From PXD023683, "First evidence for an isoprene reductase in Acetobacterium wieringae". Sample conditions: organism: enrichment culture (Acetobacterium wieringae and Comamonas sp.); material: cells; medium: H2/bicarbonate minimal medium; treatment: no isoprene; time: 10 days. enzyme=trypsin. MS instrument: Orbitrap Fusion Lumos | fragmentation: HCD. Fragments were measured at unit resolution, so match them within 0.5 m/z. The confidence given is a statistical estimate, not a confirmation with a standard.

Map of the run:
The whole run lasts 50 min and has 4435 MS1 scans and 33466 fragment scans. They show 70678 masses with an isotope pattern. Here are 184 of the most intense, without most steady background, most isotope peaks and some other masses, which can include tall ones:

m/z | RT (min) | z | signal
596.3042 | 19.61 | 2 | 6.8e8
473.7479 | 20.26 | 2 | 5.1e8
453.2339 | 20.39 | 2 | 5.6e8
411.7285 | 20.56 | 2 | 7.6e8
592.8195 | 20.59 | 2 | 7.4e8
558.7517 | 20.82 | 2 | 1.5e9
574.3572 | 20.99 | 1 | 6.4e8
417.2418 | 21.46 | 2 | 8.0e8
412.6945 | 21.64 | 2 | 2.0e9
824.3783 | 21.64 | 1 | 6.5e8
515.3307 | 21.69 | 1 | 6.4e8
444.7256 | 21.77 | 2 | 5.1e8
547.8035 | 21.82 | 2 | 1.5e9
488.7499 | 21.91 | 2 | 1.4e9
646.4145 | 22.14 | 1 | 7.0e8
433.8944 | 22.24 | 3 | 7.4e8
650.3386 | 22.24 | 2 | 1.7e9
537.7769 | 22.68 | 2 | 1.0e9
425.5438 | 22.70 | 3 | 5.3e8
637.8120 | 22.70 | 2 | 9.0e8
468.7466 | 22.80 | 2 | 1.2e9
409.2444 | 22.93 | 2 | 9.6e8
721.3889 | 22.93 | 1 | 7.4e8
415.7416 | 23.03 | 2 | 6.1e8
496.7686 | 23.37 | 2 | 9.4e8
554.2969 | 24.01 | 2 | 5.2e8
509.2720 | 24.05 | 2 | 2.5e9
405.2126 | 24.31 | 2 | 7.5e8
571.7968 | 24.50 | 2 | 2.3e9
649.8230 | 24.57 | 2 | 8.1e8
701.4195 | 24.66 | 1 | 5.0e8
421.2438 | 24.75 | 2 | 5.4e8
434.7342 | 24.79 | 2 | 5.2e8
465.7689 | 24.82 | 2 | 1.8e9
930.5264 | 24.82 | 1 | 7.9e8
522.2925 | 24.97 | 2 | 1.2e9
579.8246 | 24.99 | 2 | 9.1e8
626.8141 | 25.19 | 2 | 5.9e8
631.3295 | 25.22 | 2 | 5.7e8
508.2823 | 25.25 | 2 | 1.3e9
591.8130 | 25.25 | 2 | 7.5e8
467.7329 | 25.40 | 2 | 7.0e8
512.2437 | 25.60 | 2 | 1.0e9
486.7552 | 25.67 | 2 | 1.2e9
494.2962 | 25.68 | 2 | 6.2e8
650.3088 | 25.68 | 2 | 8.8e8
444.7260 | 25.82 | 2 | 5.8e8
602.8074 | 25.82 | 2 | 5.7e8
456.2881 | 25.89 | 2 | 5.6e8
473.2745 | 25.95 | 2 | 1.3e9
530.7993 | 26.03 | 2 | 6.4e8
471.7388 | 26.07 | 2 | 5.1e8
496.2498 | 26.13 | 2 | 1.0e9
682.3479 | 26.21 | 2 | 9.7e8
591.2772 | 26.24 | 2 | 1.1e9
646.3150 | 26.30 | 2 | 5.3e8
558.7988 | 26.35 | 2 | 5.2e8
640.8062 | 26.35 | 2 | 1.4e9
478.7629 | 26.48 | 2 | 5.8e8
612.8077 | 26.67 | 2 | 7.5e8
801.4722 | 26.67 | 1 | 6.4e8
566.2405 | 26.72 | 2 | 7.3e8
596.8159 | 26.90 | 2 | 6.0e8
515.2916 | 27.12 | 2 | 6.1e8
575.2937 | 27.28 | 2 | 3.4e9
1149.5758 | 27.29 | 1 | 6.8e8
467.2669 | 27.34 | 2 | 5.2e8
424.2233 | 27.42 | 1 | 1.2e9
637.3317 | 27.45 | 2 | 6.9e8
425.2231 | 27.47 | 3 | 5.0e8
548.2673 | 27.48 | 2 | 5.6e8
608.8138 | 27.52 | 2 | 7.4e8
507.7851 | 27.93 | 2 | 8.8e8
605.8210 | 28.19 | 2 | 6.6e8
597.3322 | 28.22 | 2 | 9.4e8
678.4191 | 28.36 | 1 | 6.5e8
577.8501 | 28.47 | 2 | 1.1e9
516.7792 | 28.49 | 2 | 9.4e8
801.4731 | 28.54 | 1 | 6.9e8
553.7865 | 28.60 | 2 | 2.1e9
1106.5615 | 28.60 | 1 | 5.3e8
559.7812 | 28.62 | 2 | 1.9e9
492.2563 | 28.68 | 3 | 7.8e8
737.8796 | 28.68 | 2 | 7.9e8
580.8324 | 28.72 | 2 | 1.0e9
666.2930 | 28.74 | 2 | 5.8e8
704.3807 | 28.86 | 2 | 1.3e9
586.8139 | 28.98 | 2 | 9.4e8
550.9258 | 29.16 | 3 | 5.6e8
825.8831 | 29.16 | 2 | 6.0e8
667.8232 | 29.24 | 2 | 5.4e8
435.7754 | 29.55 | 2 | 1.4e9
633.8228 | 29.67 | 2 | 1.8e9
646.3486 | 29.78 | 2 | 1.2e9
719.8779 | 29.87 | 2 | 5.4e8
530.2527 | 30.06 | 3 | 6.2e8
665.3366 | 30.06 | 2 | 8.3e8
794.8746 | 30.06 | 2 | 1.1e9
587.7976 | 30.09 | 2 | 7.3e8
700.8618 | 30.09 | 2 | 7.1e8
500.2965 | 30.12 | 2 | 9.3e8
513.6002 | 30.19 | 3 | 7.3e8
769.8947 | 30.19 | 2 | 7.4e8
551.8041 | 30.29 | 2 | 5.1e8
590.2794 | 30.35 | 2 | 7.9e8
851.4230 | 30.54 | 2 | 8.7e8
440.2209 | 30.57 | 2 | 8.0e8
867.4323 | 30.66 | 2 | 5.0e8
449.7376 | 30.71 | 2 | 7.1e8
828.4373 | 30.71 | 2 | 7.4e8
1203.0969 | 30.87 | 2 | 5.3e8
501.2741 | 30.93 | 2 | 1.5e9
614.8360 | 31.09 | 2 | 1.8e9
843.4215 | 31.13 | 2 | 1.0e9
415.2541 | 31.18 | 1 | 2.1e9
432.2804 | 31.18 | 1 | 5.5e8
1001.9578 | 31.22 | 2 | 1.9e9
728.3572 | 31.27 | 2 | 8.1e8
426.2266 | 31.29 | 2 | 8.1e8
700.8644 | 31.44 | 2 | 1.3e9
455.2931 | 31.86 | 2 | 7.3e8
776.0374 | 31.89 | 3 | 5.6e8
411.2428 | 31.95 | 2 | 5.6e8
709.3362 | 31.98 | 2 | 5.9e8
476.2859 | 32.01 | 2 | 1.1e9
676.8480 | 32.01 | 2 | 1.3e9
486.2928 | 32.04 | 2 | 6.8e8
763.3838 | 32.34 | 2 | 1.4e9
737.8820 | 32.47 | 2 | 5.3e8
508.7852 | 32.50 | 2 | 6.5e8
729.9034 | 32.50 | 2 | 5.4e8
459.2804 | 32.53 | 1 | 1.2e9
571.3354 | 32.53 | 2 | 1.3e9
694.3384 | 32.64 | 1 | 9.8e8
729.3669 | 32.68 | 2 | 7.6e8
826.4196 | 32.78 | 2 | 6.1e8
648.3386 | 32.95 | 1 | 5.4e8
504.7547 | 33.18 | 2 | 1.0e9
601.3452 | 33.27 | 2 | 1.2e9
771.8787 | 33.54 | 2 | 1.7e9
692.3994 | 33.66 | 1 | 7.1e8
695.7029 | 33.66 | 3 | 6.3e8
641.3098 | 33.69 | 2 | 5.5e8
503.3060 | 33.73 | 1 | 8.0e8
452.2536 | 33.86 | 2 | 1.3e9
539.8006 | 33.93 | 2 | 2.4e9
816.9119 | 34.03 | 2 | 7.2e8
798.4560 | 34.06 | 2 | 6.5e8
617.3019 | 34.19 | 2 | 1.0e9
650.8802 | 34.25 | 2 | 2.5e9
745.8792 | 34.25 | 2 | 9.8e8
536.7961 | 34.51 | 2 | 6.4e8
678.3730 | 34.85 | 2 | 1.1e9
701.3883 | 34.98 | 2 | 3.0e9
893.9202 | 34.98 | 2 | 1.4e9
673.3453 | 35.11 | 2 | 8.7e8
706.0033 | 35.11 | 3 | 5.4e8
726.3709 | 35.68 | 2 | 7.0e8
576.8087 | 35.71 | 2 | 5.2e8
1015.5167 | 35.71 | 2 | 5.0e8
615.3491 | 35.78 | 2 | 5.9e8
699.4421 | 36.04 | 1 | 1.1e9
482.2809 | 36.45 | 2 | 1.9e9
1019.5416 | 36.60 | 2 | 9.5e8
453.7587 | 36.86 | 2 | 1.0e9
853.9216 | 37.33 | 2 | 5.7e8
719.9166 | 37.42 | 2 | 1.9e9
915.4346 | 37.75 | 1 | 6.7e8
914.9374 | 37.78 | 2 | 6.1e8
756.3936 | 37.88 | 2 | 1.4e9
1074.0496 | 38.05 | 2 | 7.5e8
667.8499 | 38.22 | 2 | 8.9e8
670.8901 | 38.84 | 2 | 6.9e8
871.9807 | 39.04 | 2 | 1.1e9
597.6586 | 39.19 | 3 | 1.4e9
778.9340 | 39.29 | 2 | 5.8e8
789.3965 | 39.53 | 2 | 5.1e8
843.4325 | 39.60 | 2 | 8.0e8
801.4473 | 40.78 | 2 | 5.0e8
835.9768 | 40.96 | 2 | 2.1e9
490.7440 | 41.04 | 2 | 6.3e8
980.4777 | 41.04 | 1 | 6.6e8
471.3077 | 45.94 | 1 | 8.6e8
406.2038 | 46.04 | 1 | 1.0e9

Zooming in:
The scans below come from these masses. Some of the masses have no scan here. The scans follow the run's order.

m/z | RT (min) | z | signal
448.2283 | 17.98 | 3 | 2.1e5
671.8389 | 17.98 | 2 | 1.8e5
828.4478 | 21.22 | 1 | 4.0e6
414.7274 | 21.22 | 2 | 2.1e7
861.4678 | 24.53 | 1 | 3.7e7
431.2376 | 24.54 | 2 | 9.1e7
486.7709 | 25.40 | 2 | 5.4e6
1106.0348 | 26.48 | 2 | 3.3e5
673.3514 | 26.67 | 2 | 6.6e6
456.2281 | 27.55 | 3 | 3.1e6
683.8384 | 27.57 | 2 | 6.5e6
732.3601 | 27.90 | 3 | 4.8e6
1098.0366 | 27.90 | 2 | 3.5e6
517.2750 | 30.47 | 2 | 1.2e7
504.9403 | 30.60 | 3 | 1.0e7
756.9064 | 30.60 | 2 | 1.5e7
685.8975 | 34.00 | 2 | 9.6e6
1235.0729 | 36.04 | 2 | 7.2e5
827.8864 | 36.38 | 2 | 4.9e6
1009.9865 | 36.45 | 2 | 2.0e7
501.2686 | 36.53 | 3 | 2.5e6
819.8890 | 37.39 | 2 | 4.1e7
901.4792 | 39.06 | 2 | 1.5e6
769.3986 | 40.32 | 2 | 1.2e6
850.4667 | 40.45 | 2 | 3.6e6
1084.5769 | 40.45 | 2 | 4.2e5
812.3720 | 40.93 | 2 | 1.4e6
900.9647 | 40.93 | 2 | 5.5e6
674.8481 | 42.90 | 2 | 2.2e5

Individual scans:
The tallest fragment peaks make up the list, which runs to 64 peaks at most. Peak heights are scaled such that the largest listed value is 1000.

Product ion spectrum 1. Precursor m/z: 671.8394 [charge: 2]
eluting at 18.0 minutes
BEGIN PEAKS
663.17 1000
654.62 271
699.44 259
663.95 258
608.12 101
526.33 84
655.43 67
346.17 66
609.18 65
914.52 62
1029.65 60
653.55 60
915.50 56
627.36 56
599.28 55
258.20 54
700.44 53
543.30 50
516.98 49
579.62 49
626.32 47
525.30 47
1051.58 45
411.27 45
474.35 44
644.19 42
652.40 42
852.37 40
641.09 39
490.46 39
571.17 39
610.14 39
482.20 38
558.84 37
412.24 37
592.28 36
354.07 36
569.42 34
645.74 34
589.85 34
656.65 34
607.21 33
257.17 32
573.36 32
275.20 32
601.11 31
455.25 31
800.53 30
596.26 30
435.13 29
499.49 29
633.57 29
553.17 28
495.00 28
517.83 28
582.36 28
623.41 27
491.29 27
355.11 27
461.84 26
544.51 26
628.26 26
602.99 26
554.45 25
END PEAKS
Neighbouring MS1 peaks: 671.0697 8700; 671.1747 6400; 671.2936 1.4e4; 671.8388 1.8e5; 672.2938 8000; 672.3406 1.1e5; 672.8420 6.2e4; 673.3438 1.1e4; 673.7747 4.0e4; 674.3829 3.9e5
Proposed sequence: QGKDNTPQQAQK [0.99]
Matched peaks:
663.17: p-H2O²⁺
699.44: y6
608.12: y11²⁺
526.33: b5-NH3
346.17: y3
914.52: y8
627.36: b6-NH3
258.20: y2-NH3
700.44: y6 13C
543.30: b5
626.32: b6-H2O
525.30: b5-H2O
1051.58: b10-NH3
411.27: b4-H2O
474.35: y4
852.37: b8-NH3
257.17: y2-H2O
275.20: y2
800.53: y7
628.26: b6-NH3 13C

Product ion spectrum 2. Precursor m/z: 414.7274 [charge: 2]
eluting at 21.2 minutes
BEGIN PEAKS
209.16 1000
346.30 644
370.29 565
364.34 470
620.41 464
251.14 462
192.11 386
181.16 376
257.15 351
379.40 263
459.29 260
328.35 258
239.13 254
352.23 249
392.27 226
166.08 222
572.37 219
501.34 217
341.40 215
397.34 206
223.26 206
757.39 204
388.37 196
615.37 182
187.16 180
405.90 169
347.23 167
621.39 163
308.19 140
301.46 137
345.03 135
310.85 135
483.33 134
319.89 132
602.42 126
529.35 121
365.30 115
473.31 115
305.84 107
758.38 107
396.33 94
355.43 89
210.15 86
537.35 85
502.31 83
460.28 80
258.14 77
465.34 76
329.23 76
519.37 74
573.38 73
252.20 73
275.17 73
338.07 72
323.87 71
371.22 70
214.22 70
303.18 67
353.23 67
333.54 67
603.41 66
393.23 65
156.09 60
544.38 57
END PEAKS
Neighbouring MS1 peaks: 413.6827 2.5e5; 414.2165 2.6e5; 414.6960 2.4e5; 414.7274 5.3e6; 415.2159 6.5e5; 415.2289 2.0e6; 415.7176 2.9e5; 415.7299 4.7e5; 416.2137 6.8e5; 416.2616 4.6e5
Proposed sequence: AHHILHT [0.99]
Matched peaks:
209.16: b2
346.30: b3
370.29: y3
620.41: y5
181.16: a2
257.15: y2
379.40: y6²⁺
459.29: b4
239.13: y2-H2O
352.23: y3-H2O
572.37: b5
757.39: y6
405.90: p-H2O²⁺
621.39: y5 13C
310.85: y5²⁺
483.33: y4
602.42: y5-H2O
758.38: y6 13C
460.28: b4 13C
465.34: y4-H2O
573.38: b5 13C
371.22: y3 13C
603.41: y5-H2O 13C
544.38: a5

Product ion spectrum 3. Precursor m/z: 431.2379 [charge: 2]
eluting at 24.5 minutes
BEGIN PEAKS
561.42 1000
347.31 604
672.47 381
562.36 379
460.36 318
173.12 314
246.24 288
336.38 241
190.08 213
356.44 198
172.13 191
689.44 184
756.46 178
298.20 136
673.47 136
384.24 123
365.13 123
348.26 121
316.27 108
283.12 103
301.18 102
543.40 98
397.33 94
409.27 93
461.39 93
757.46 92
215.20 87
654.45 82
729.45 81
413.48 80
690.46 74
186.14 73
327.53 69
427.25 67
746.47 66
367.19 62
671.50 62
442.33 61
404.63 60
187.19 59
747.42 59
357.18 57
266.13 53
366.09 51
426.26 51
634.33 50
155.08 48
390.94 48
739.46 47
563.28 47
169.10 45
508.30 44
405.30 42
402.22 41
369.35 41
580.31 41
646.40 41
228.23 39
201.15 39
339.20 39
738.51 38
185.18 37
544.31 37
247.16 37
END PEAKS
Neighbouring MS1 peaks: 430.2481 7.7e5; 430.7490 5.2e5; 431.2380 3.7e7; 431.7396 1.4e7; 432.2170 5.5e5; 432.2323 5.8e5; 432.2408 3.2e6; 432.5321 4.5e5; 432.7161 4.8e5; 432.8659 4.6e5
Proposed sequence: DGQTLTVK [0.95]
Matched peaks:
561.42: y5
347.31: y3
672.47: y6-NH3
562.36: y5 13C
460.36: y4
173.12: b2
246.24: y2
336.38: y6-H2O²⁺
689.44: y6
673.47: y6-NH3 13C
384.24: b4-H2O
283.12: b3-H2O
301.18: b3
543.40: y5-H2O
461.39: y4 13C
729.45: y7-NH3
690.46: y6 13C
746.47: y7
671.50: y6-H2O
442.33: y4-H2O
155.08: b2-H2O
402.22: b4
228.23: y2-H2O

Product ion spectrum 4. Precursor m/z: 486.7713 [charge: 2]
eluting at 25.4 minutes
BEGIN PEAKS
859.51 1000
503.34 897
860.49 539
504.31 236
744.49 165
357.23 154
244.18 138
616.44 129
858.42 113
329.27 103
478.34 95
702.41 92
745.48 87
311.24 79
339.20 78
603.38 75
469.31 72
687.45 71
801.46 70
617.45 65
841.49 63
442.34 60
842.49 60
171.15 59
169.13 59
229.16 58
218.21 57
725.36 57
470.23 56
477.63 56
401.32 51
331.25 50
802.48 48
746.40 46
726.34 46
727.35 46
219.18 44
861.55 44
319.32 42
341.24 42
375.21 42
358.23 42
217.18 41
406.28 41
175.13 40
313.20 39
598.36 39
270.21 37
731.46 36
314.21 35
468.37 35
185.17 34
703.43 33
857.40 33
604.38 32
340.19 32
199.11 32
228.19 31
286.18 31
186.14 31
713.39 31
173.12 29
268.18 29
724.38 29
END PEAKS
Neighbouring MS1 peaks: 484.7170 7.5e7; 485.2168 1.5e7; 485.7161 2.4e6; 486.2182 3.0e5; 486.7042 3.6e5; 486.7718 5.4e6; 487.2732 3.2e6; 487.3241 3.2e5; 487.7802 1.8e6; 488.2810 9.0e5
Proposed sequence: IN(+0.98)GAIPSTAK [0.98]
Matched peaks:
859.51: y9
503.34: y5
860.49: y9 13C
504.31: y5 13C
744.49: y8
357.23: b4
616.44: y6
329.27: a4
745.48: y8 13C
339.20: b4-H2O
687.45: y7
617.45: y6 13C
841.49: y9-H2O
442.34: a5
229.16: b2
218.21: y2
319.32: y3
358.23: b4 13C
406.28: y4
598.36: y6-H2O
286.18: b3
268.18: b3-H2O

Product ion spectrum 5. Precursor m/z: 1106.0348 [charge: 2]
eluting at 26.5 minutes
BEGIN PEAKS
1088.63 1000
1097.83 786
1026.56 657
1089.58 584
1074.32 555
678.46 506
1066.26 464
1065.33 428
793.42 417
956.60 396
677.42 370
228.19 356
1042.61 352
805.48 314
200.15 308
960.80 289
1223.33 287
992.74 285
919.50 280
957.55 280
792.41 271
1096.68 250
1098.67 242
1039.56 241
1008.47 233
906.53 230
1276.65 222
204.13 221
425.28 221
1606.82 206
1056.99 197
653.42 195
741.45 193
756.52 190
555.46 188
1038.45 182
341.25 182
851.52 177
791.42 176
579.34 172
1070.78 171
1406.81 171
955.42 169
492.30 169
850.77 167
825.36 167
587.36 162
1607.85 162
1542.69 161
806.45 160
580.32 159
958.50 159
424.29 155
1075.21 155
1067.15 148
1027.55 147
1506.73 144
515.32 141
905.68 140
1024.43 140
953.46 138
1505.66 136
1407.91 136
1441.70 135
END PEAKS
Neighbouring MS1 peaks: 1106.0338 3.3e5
Proposed sequence: QVITYTTQNKDNPEM(+15.99)EVGK [0.99]
Matched peaks:
678.46: a6
228.19: b2
805.48: y7
200.15: a2
992.74: y17²⁺
919.50: y8
1276.65: y11
204.13: y2
425.28: b4-NH3
1606.82: y14
341.25: b3
579.34: y5
1406.81: b12
587.36: b5-H2O
1607.85: y14 13C
806.45: y7 13C
424.29: b4-H2O
1506.73: y13 13C
1505.66: y13
1407.91: b12 13C

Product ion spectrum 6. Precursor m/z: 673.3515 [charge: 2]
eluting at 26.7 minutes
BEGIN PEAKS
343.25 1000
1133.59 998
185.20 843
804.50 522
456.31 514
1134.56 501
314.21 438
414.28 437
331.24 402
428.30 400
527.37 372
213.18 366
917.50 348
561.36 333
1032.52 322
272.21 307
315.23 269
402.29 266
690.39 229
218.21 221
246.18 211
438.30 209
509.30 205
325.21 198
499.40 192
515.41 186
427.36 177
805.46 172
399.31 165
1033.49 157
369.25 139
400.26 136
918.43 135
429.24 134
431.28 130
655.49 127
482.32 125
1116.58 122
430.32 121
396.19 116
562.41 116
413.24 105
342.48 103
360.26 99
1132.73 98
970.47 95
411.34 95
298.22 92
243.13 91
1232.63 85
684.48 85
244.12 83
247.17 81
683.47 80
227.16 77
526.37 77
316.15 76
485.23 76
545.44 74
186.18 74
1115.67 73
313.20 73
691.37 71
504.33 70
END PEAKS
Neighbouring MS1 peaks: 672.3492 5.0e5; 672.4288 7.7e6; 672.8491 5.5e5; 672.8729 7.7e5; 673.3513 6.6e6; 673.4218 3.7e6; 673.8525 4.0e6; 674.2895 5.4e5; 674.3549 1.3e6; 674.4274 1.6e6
Proposed sequence: IVTDLNEGSGNVK [0.99]
Matched peaks:
343.25: y3-NH3
1133.59: y11
185.20: a2
804.50: y8
1134.56: y11 13C
314.21: b3
213.18: b2
917.50: y9
561.36: y6
1032.52: y10
690.39: y7
246.18: y2
805.46: y8 13C
399.31: y4-H2O
1033.49: y10 13C
918.43: y9 13C
429.24: b4
1116.58: y11-NH3
562.41: y6 13C
360.26: y3
411.34: b4-H2O
1232.63: y12
1115.67: y11-H2O
691.37: y7 13C
504.33: y5

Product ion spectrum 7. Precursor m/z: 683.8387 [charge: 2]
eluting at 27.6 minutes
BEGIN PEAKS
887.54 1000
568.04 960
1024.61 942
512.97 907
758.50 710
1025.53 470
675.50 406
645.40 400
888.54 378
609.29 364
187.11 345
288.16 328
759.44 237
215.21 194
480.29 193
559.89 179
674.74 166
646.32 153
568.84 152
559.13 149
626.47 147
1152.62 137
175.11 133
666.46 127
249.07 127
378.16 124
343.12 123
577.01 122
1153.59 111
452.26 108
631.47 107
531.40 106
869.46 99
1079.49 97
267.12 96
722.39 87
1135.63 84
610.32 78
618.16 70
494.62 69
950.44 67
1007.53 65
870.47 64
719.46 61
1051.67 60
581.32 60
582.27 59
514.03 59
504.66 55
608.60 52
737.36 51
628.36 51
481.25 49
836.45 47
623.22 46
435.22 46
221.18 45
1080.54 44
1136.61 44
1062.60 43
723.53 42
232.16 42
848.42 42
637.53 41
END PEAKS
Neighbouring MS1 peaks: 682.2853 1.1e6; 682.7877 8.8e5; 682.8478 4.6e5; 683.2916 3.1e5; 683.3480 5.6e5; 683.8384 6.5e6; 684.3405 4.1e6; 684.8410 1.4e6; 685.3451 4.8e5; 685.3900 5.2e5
Proposed sequence: DVQHEINNEIR [0.99]
Matched peaks:
887.54: y7
568.04: y9-H2O²⁺
1024.61: y8
512.97: y8²⁺
758.50: y6
1025.53: y8 13C
645.40: y5
888.54: y7 13C
609.29: b5
187.11: a2
288.16: y2
759.44: y6 13C
215.21: b2
480.29: b4
674.74: p-H2O²⁺
646.32: y5 13C
626.47: y10²⁺
1152.62: y9
175.11: y1
343.12: b3
577.01: y9²⁺
1153.59: y9 13C
452.26: a4
531.40: y4
869.46: y7-H2O
1079.49: b9
722.39: b6
1135.63: y9-NH3
610.32: b5 13C
950.44: b8
1007.53: y8-NH3
581.32: a5
628.36: y5-NH3
481.25: b4 13C
836.45: b7
1080.54: b9 13C
1136.61: y9-NH3 13C
1062.60: b9-NH3
723.53: b6 13C

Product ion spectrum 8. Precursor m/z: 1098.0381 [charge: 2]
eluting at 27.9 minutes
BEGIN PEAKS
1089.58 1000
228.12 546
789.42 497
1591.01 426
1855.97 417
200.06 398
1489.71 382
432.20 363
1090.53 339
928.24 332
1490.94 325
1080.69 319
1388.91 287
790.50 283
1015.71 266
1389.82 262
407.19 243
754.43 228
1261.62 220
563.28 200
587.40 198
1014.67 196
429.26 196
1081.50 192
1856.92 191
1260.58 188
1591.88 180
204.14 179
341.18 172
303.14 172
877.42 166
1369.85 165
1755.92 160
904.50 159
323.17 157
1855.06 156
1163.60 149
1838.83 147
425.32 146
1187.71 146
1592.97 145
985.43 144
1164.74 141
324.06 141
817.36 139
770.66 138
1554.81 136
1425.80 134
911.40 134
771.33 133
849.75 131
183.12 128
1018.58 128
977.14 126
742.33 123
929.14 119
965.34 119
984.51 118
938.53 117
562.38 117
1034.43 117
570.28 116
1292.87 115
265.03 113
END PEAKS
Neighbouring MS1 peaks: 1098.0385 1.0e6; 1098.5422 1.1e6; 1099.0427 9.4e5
Relative to scan 5, this peptide measures about 15.99 Da lighter. Recurring here: that scan's b2, b3 and y2. Moved by the same mass: that scan's y5 to 563.28, y7 to 789.42, y11 to 1260.58, y13 to 1489.71, y14 to 1591.01.
Proposed sequence: QVITYTTQNKDNPEMEVGK [0.99]
Matched peaks:
228.12: b2
789.42: y7
1591.01: y14
200.06: a2
1489.71: y13
432.20: y4
928.24: y16²⁺
563.28: y5
587.40: b5-H2O
1260.58: y11
1591.88: y14 13C
204.14: y2
341.18: b3
303.14: y3
877.42: y15²⁺
323.17: b3-H2O
425.32: b4-NH3
771.33: y7-H2O
1018.58: y9
984.51: y17²⁺

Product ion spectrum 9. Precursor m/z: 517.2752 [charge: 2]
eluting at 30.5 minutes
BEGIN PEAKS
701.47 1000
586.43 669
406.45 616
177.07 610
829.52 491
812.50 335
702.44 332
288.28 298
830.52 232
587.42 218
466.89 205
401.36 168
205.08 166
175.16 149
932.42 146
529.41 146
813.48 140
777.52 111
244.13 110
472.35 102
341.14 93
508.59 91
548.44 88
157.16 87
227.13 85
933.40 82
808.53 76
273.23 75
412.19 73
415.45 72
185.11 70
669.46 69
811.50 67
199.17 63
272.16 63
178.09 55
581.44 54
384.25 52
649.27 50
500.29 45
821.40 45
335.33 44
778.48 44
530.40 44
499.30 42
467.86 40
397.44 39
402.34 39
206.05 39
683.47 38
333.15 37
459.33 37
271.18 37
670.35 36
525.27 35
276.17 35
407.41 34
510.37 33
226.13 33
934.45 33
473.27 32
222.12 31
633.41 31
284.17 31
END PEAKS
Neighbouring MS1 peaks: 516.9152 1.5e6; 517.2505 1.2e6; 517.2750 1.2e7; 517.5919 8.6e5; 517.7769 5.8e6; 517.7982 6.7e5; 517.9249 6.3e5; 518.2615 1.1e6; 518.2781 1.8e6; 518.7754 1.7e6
Proposed sequence: GFQDGGALIR [0.99]
Matched peaks:
701.47: y7
586.43: y6
406.45: y8-H2O²⁺
177.07: a2
829.52: y8
812.50: y8-NH3
702.44: y7 13C
288.28: y2
830.52: y8 13C
587.42: y6 13C
401.36: y3
205.08: b2
175.16: y1
529.41: y5
813.48: y8-NH3 13C
472.35: y4
508.59: p-H2O²⁺
157.16: y1-H2O
811.50: y8-H2O
384.25: y3-NH3
530.40: y5 13C
402.34: y3 13C
683.47: y7-H2O
333.15: b3
271.18: y2-NH3
473.27: y4 13C
633.41: b7

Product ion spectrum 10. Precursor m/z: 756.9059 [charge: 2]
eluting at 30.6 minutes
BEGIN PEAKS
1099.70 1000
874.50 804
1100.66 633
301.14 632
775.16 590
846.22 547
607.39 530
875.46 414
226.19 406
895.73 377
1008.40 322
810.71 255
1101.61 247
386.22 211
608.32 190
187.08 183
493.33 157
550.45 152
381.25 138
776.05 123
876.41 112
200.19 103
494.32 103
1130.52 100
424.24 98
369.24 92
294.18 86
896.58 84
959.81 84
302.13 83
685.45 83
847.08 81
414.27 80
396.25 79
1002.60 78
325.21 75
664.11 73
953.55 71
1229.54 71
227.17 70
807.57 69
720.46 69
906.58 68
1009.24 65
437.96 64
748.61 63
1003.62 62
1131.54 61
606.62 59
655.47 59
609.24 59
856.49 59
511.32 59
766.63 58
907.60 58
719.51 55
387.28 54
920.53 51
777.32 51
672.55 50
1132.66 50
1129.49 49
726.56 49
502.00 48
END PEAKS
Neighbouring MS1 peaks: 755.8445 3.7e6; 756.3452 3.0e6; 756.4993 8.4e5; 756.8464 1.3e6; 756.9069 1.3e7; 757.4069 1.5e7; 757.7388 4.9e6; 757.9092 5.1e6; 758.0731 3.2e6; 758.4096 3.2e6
Proposed sequence: GENIPKPGIPESFK [0.99]
Matched peaks:
1099.70: y10
874.50: y8
1100.66: y10 13C
301.14: b3
607.39: y5
875.46: y8 13C
386.22: a4
608.32: y5 13C
187.08: b2
550.45: y10²⁺
381.25: y3
294.18: y2
414.27: b4
396.25: b4-H2O
1002.60: y9
664.11: y12²⁺
720.46: y6
906.58: b9
437.96: y8²⁺
1003.62: b10
856.49: y8-H2O
511.32: b5
777.32: y7
1132.66: b11
502.00: y9²⁺

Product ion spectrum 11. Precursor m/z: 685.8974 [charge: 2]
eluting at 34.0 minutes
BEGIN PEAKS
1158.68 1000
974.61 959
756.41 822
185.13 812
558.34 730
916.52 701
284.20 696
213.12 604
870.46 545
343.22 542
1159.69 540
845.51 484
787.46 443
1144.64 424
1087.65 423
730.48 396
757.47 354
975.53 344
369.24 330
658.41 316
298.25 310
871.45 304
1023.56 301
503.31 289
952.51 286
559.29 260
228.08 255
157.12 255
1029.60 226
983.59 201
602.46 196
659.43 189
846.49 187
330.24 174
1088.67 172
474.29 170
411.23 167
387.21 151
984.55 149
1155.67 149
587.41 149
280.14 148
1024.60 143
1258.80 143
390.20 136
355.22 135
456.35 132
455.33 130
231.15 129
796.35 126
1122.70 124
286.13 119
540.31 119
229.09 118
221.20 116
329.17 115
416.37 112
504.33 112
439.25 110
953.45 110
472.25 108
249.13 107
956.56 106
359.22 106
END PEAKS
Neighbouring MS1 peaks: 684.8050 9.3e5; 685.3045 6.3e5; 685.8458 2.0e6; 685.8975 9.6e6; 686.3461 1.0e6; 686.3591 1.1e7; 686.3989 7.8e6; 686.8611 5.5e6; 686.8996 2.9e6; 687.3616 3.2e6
Proposed sequence: IVAIEDGAVSGIVK [0.99]
Matched peaks:
1158.68: y12
974.61: y10
185.13: a2
284.20: b3
213.12: b2
1159.69: y12 13C
845.51: y9
1087.65: y11
730.48: y8
975.53: y10 13C
503.31: y5
602.46: y6
846.49: y9 13C
1088.67: y11 13C
416.37: y4
504.33: y5 13C
956.56: y10-H2O
359.22: y3

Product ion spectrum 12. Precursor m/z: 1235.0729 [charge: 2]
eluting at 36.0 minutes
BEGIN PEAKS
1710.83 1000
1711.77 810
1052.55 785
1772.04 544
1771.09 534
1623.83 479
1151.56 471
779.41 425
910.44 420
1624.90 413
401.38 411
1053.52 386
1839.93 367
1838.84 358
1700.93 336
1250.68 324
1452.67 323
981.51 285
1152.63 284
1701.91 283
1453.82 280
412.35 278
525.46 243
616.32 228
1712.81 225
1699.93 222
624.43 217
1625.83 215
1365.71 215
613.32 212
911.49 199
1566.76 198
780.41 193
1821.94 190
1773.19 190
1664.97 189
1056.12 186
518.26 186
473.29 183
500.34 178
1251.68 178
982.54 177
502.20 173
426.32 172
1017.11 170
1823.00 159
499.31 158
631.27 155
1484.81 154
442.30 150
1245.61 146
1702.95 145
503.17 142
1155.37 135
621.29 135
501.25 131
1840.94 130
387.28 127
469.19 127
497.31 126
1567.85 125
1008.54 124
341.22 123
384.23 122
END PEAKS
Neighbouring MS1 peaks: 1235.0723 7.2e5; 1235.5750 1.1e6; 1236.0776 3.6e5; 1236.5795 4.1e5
Proposed sequence: AMIDSLQSGNSDVVAAMYNTPER [0.99]
Matched peaks:
1710.83: y16
1711.77: y16 13C
1052.55: y9
1623.83: y15
1151.56: y10
779.41: y6
910.44: y7
1624.90: y15 13C
401.38: y3
1053.52: y9 13C
1839.93: y17 13C
1838.84: y17
1250.68: y11
1452.67: y13
981.51: y8
1152.63: y10 13C
1453.82: y13 13C
616.32: y5
1365.71: y12
613.32: b6-H2O
911.49: y7 13C
1566.76: y14
780.41: y6 13C
1821.94: y17-NH3
518.26: b5
500.34: b5-H2O
1251.68: y11 13C
982.54: y8 13C
502.20: y4
1823.00: y17-NH3 13C
631.27: b6
1567.85: y14 13C
384.23: y3-NH3

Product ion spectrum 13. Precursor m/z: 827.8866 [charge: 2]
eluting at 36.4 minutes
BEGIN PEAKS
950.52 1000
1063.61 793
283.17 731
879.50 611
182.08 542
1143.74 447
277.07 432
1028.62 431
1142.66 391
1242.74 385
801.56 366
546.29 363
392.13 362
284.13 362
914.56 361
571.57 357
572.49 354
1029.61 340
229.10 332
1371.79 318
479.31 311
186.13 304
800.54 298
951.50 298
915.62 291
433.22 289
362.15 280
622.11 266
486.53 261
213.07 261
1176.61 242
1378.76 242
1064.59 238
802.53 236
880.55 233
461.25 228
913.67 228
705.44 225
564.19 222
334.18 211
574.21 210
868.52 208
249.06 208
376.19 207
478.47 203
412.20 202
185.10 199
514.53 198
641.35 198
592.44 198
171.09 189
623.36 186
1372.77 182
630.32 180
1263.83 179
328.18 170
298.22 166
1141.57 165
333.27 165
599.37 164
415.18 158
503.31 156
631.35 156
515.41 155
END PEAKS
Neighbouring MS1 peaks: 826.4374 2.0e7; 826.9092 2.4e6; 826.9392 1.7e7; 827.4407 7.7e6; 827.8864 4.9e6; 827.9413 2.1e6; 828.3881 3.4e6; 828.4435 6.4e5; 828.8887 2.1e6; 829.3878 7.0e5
Proposed sequence: M(+15.99)EDSLLASMDIATNK [0.99]
Matched peaks:
950.52: y9
1063.61: y10
879.50: y8
277.07: b2
546.29: y5
392.13: b3
479.31: b4
951.50: y9 13C
433.22: y4
362.15: y3
1176.61: y11
1378.76: y13
1064.59: y10 13C
880.55: y8 13C
461.25: b4-H2O
705.44: b6
564.19: a5
574.21: b5-H2O
249.06: a2
1263.83: y12

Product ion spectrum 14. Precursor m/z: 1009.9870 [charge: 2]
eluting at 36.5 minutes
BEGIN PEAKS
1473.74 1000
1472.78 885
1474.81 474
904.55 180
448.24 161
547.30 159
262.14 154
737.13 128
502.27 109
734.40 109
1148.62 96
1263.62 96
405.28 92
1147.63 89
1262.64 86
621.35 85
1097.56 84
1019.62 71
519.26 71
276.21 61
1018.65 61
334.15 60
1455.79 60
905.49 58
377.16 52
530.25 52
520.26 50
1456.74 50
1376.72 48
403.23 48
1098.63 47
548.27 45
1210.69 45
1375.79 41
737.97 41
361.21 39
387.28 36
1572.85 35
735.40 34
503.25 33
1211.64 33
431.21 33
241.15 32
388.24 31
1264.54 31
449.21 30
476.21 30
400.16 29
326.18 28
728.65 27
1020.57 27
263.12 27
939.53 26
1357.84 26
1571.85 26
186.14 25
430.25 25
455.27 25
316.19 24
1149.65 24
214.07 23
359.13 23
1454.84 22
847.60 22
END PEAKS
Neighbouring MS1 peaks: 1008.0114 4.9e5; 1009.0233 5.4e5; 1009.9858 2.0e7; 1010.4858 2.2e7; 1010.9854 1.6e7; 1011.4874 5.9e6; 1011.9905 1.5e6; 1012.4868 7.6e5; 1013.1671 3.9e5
Proposed sequence: ADFNVPLDENGIITDETR [0.99]
Matched peaks:
1473.74: y13 13C
1472.78: y13
904.55: y8
448.24: b4
547.30: b5
737.13: y13²⁺
502.27: y4-H2O
734.40: y6
405.28: y3
1147.63: y10
1262.64: y11
621.35: y5
1097.56: b10-H2O
519.26: a5
276.21: y2
1018.65: y9
334.15: b3
1455.79: y13-NH3
905.49: y8 13C
530.25: b5-NH3
520.26: y4
1456.74: y13-NH3 13C
548.27: b5 13C
1375.79: y12
387.28: y3-H2O
735.40: y6 13C
431.21: b4-NH3
449.21: b4 13C
1357.84: y12-H2O
1571.85: y14
430.25: b4-H2O
316.19: b3-H2O
1454.84: y13-H2O
847.60: y7

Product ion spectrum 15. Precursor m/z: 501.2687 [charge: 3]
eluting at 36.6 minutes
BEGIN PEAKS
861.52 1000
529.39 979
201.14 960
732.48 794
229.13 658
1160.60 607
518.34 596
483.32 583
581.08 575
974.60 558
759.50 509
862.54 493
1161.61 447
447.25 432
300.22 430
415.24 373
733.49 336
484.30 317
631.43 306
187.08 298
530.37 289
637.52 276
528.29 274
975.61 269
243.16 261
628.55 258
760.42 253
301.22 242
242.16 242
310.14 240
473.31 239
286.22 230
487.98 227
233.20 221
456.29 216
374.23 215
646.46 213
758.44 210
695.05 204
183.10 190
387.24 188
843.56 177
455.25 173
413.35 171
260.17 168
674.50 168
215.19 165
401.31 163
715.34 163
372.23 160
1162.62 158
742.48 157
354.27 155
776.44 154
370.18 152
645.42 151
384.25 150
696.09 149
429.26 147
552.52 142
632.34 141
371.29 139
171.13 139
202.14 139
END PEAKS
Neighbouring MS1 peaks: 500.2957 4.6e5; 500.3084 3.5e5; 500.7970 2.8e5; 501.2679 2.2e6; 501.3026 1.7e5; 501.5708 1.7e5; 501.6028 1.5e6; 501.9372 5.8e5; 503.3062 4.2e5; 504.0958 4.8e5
Proposed sequence: IDIGEIETIAHYK [0.99]
Matched peaks:
861.52: y7
201.14: a2
732.48: y6
229.13: b2
1160.60: y10
518.34: y4
581.08: y10²⁺
974.60: y8
862.54: y7 13C
1161.61: y10 13C
447.25: y3
733.49: y6 13C
631.43: y5
637.52: y11²⁺
528.29: b5
975.61: y8 13C
628.55: y11-H2O²⁺
310.14: y2
487.98: y8²⁺
695.05: y12²⁺
429.26: y3-H2O
552.52: y9²⁺
632.34: y5 13C

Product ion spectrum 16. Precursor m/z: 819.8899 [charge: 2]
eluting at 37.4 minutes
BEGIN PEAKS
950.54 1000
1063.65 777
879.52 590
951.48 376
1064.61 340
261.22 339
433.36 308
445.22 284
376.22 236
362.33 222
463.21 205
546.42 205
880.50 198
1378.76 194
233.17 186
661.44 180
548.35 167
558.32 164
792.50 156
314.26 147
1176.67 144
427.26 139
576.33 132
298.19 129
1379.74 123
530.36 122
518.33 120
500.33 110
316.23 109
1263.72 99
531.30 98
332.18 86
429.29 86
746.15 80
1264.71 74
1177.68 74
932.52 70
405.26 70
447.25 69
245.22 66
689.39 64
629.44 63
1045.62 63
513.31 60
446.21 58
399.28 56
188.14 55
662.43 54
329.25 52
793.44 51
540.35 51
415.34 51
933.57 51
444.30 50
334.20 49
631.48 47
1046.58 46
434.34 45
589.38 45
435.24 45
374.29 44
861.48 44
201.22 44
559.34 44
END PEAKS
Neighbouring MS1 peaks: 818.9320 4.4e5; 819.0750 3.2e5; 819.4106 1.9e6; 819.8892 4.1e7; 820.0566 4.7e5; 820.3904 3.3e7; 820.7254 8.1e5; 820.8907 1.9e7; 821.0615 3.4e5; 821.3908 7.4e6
Compared with scan 13, the neutral mass is about 15.99 Da lighter. Shared peaks include that scan's y3, y4, y5, y8, y9, y10, y11 and y12. Shifted by that mass: that scan's b3 to 376.22, b4 to 463.21, b6 to 689.39.
Proposed sequence: MEDSLLASMDIATNK [0.99]
Matched peaks:
950.54: y9
1063.65: y10
879.52: y8
951.48: y9 13C
1064.61: y10 13C
261.22: y2 or b2
433.36: y4
445.22: b4-H2O
376.22: b3
362.33: y3
463.21: b4
546.42: y5
880.50: y8 13C
1378.76: y13 or b13
233.17: a2
661.44: y6
548.35: a5
558.32: b5-H2O
792.50: y7
1176.67: y11
576.33: b5
1263.72: y12
1264.71: y12 13C
1177.68: y11 13C
932.52: y9-H2O
689.39: b6
1045.62: y10-H2O
662.43: y6 13C
793.44: y7 13C
415.34: y4-H2O
434.34: y4 13C
861.48: y8-H2O

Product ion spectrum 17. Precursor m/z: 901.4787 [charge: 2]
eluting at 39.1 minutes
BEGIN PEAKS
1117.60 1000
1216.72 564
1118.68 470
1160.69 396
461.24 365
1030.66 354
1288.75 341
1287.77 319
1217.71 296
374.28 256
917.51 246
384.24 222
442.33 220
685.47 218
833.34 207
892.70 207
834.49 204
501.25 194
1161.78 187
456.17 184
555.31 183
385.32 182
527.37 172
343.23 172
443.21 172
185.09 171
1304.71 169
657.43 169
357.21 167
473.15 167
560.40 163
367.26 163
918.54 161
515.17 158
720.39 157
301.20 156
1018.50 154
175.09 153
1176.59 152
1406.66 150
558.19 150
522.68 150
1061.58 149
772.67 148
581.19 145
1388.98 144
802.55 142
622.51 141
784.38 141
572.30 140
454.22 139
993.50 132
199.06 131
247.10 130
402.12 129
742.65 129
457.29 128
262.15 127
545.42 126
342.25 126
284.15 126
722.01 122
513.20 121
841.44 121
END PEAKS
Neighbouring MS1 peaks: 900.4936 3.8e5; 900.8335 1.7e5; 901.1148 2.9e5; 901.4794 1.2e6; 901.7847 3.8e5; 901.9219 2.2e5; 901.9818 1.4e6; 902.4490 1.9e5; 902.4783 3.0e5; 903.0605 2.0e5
Proposed sequence: IANDTAVSLDEIVSGVAK [0.99]
Matched peaks:
1117.60: y11
1216.72: y12
1118.68: y11 13C
461.24: y5
1030.66: y10
1287.77: y13
1217.71: y12 13C
374.28: y4
917.51: y9
685.47: b7
892.70: p-H2O²⁺
185.09: b2
657.43: a7
357.21: y4-NH3
560.40: y6
918.54: y9 13C
515.17: b5
802.55: y8

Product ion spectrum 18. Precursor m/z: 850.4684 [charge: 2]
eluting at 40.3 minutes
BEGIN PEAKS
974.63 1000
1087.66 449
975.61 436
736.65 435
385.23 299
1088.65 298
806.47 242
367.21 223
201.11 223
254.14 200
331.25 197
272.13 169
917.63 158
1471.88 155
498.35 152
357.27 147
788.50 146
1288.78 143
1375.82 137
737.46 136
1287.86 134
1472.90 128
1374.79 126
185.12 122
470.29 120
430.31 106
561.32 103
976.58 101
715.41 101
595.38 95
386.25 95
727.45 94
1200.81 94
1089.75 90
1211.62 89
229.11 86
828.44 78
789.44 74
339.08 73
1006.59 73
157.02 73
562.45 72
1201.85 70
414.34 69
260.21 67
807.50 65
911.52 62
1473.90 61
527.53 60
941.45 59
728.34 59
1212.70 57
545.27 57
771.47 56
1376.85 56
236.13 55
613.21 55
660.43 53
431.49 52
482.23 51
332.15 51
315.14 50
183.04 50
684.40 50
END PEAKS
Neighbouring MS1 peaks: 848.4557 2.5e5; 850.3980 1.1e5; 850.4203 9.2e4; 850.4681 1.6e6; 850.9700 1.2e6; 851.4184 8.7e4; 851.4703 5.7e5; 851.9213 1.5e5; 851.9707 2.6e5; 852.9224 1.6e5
Proposed sequence: EVPSSLIGEQVMVALK [0.99]
Matched peaks:
974.63: y9
1087.66: y10
975.61: y9 13C
736.65: y14²⁺
385.23: a4
1088.65: y10 13C
201.11: a2
331.25: y3
917.63: y8
1471.88: y14
788.50: y7
1287.86: y12
1472.90: y14 13C
1374.79: y13
430.31: y4
561.32: y5
595.38: b6-H2O
727.45: y14-H2O²⁺
1200.81: y11
229.11: b2
789.44: y7 13C
1201.85: y11 13C
260.21: y2
771.47: y7-NH3
660.43: y6
482.23: b5-H2O

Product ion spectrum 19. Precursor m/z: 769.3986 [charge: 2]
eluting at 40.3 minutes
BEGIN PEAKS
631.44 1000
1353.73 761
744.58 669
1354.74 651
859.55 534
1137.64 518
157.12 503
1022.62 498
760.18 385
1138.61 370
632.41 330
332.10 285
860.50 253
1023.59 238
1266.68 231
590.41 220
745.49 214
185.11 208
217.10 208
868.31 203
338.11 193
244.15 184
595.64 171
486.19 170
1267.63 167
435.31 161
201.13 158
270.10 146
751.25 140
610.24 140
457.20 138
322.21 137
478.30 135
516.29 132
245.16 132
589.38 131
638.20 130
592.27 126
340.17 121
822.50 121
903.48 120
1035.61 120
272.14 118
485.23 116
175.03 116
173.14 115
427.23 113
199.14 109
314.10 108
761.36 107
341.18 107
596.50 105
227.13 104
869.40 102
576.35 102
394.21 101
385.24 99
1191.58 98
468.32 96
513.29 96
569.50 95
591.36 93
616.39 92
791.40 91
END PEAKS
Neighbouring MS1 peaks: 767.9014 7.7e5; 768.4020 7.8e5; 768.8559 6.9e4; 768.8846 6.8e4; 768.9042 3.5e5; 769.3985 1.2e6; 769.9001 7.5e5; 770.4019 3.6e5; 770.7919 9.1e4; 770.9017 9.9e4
Proposed sequence: AISEDYDLPVLFR [0.99]
Matched peaks:
631.44: y5
1353.73: y11
744.58: y6
1354.74: y11 13C
859.55: y7
1137.64: y9
157.12: a2 or y1-H2O
1022.62: y8
760.18: p-H2O²⁺
1138.61: y9 13C
632.41: y5 13C
860.50: y7 13C
1023.59: y8 13C
1266.68: y10
745.49: y6 13C
185.11: b2
244.15: a3
1267.63: y10 13C
435.31: y3
322.21: y2
516.29: b5
272.14: b3
175.03: y1
569.50: y9²⁺

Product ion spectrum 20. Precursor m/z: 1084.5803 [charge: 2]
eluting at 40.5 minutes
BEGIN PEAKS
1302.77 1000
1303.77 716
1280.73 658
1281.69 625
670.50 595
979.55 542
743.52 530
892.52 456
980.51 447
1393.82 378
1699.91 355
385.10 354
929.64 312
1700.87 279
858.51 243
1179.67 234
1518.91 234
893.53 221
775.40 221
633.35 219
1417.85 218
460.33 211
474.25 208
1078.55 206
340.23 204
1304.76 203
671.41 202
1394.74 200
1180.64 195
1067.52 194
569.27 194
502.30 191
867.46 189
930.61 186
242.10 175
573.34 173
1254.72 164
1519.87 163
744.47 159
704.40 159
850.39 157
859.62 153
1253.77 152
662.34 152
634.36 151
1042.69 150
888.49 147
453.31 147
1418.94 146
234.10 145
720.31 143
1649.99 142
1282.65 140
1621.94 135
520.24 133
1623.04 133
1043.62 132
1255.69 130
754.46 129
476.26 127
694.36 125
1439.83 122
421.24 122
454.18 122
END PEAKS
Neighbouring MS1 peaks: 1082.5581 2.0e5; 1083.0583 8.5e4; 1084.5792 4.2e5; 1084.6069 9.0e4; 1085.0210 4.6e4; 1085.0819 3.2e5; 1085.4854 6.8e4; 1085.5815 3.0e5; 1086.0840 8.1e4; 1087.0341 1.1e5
Proposed sequence: GALYAADLITTVSPTYAAELK [0.99]
Matched peaks:
1280.73: y12
1281.69: y12 13C
979.55: y9
892.52: y8
1393.82: y13
1179.67: y11
893.53: y8 13C
775.40: b8
460.33: y4
1078.55: y10
1394.74: y13 13C
1180.64: y11 13C
242.10: b3
662.34: b7
888.49: b9
1621.94: y15
1623.04: y15 13C
476.26: b5
694.36: y6

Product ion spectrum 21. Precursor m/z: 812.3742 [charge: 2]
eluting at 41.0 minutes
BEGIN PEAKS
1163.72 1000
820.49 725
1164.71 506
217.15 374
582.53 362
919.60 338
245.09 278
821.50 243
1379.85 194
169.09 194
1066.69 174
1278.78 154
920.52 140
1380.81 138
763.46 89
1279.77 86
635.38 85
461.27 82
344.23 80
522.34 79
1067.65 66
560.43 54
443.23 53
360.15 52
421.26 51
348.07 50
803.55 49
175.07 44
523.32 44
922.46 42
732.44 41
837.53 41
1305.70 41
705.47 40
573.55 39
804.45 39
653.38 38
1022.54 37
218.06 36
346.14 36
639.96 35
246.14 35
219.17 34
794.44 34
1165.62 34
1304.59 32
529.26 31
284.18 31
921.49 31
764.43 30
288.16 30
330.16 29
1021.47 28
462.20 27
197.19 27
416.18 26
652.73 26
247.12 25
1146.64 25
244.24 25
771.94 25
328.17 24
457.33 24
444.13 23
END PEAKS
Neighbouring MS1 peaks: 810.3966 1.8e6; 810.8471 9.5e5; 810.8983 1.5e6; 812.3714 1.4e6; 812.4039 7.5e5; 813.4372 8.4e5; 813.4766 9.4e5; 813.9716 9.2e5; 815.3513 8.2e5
Proposed sequence: unassigned

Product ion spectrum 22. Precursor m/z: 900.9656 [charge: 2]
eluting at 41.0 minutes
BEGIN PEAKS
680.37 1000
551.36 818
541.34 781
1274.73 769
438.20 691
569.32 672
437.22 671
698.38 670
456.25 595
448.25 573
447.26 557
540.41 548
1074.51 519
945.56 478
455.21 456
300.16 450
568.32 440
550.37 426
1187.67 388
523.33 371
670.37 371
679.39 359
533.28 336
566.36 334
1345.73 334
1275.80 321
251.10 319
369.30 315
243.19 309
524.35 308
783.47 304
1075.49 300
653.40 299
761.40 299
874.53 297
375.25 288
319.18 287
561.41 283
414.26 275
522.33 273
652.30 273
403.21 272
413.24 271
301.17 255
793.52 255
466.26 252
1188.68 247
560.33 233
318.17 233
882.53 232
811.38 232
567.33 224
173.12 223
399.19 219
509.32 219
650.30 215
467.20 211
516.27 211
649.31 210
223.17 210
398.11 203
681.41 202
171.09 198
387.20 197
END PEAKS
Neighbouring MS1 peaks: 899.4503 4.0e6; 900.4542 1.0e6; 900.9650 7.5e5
Proposed sequence: SLGPTASLEALEQELDK [0.99]
Matched peaks:
1274.73: y11
438.20: b5-H2O
456.25: b5
1074.51: y9
945.56: y8
1187.67: y10
1345.73: y12
1275.80: y11 13C
1075.49: y9 13C
761.40: y6
874.53: y7
375.25: y3
1188.68: y10 13C
173.12: a2
509.32: b6-H2O

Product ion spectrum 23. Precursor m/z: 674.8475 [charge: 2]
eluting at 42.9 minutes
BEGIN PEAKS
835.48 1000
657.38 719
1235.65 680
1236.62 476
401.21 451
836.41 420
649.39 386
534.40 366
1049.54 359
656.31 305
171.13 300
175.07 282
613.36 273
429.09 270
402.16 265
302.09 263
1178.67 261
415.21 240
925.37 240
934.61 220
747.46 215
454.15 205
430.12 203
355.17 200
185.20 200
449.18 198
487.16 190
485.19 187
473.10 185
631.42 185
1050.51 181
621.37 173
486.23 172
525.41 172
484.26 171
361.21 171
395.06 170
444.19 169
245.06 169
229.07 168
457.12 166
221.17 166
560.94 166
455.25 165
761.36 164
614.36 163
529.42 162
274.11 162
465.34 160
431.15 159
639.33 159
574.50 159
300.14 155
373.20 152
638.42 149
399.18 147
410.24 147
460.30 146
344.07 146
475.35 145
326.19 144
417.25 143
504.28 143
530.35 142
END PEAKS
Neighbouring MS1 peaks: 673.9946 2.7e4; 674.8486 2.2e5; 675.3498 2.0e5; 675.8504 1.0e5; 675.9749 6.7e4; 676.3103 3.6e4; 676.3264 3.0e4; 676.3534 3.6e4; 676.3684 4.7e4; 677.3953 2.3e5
Proposed sequence: IGEDVWDIFVR [0.99]
Matched peaks:
835.48: y6
1235.65: y10
1236.62: y10 13C
836.41: y6 13C
649.39: y5
534.40: y4
1049.54: y8
171.13: b2
175.07: y1
1178.67: y9
415.21: b4
934.61: y7
631.42: y5-H2O
1050.51: y8 13C
525.41: y8²⁺
274.11: y2
300.14: b3

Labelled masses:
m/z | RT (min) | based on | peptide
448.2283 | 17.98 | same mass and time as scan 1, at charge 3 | QGKDNTPQQAQK
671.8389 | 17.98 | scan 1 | QGKDNTPQQAQK
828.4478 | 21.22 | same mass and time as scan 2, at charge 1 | AHHILHT
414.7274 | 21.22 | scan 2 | AHHILHT
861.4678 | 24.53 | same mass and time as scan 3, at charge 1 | DGQTLTVK
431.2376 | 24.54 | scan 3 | DGQTLTVK
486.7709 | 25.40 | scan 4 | IN(+0.98)GAIPSTAK
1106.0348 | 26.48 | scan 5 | QVITYTTQNKDNPEM(+15.99)EVGK
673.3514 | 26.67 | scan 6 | IVTDLNEGSGNVK
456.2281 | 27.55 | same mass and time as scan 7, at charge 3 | DVQHEINNEIR
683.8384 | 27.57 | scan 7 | DVQHEINNEIR
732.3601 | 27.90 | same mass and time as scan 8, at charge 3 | QVITYTTQNKDNPEMEVGK
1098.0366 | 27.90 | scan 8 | QVITYTTQNKDNPEMEVGK
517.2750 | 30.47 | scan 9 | GFQDGGALIR
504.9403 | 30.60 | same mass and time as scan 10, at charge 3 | GENIPKPGIPESFK
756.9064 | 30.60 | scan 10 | GENIPKPGIPESFK
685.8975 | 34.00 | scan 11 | IVAIEDGAVSGIVK
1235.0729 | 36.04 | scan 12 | AMIDSLQSGNSDVVAAMYNTPER
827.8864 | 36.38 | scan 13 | M(+15.99)EDSLLASMDIATNK
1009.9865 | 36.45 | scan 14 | ADFNVPLDENGIITDETR
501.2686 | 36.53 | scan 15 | IDIGEIETIAHYK
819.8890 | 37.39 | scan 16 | MEDSLLASMDIATNK
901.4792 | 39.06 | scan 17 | IANDTAVSLDEIVSGVAK
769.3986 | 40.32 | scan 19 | AISEDYDLPVLFR
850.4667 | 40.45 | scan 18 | EVPSSLIGEQVMVALK
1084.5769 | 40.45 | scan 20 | GALYAADLITTVSPTYAAELK
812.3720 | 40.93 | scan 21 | unknown
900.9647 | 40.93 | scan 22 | SLGPTASLEALEQELDK
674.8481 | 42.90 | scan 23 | IGEDVWDIFVR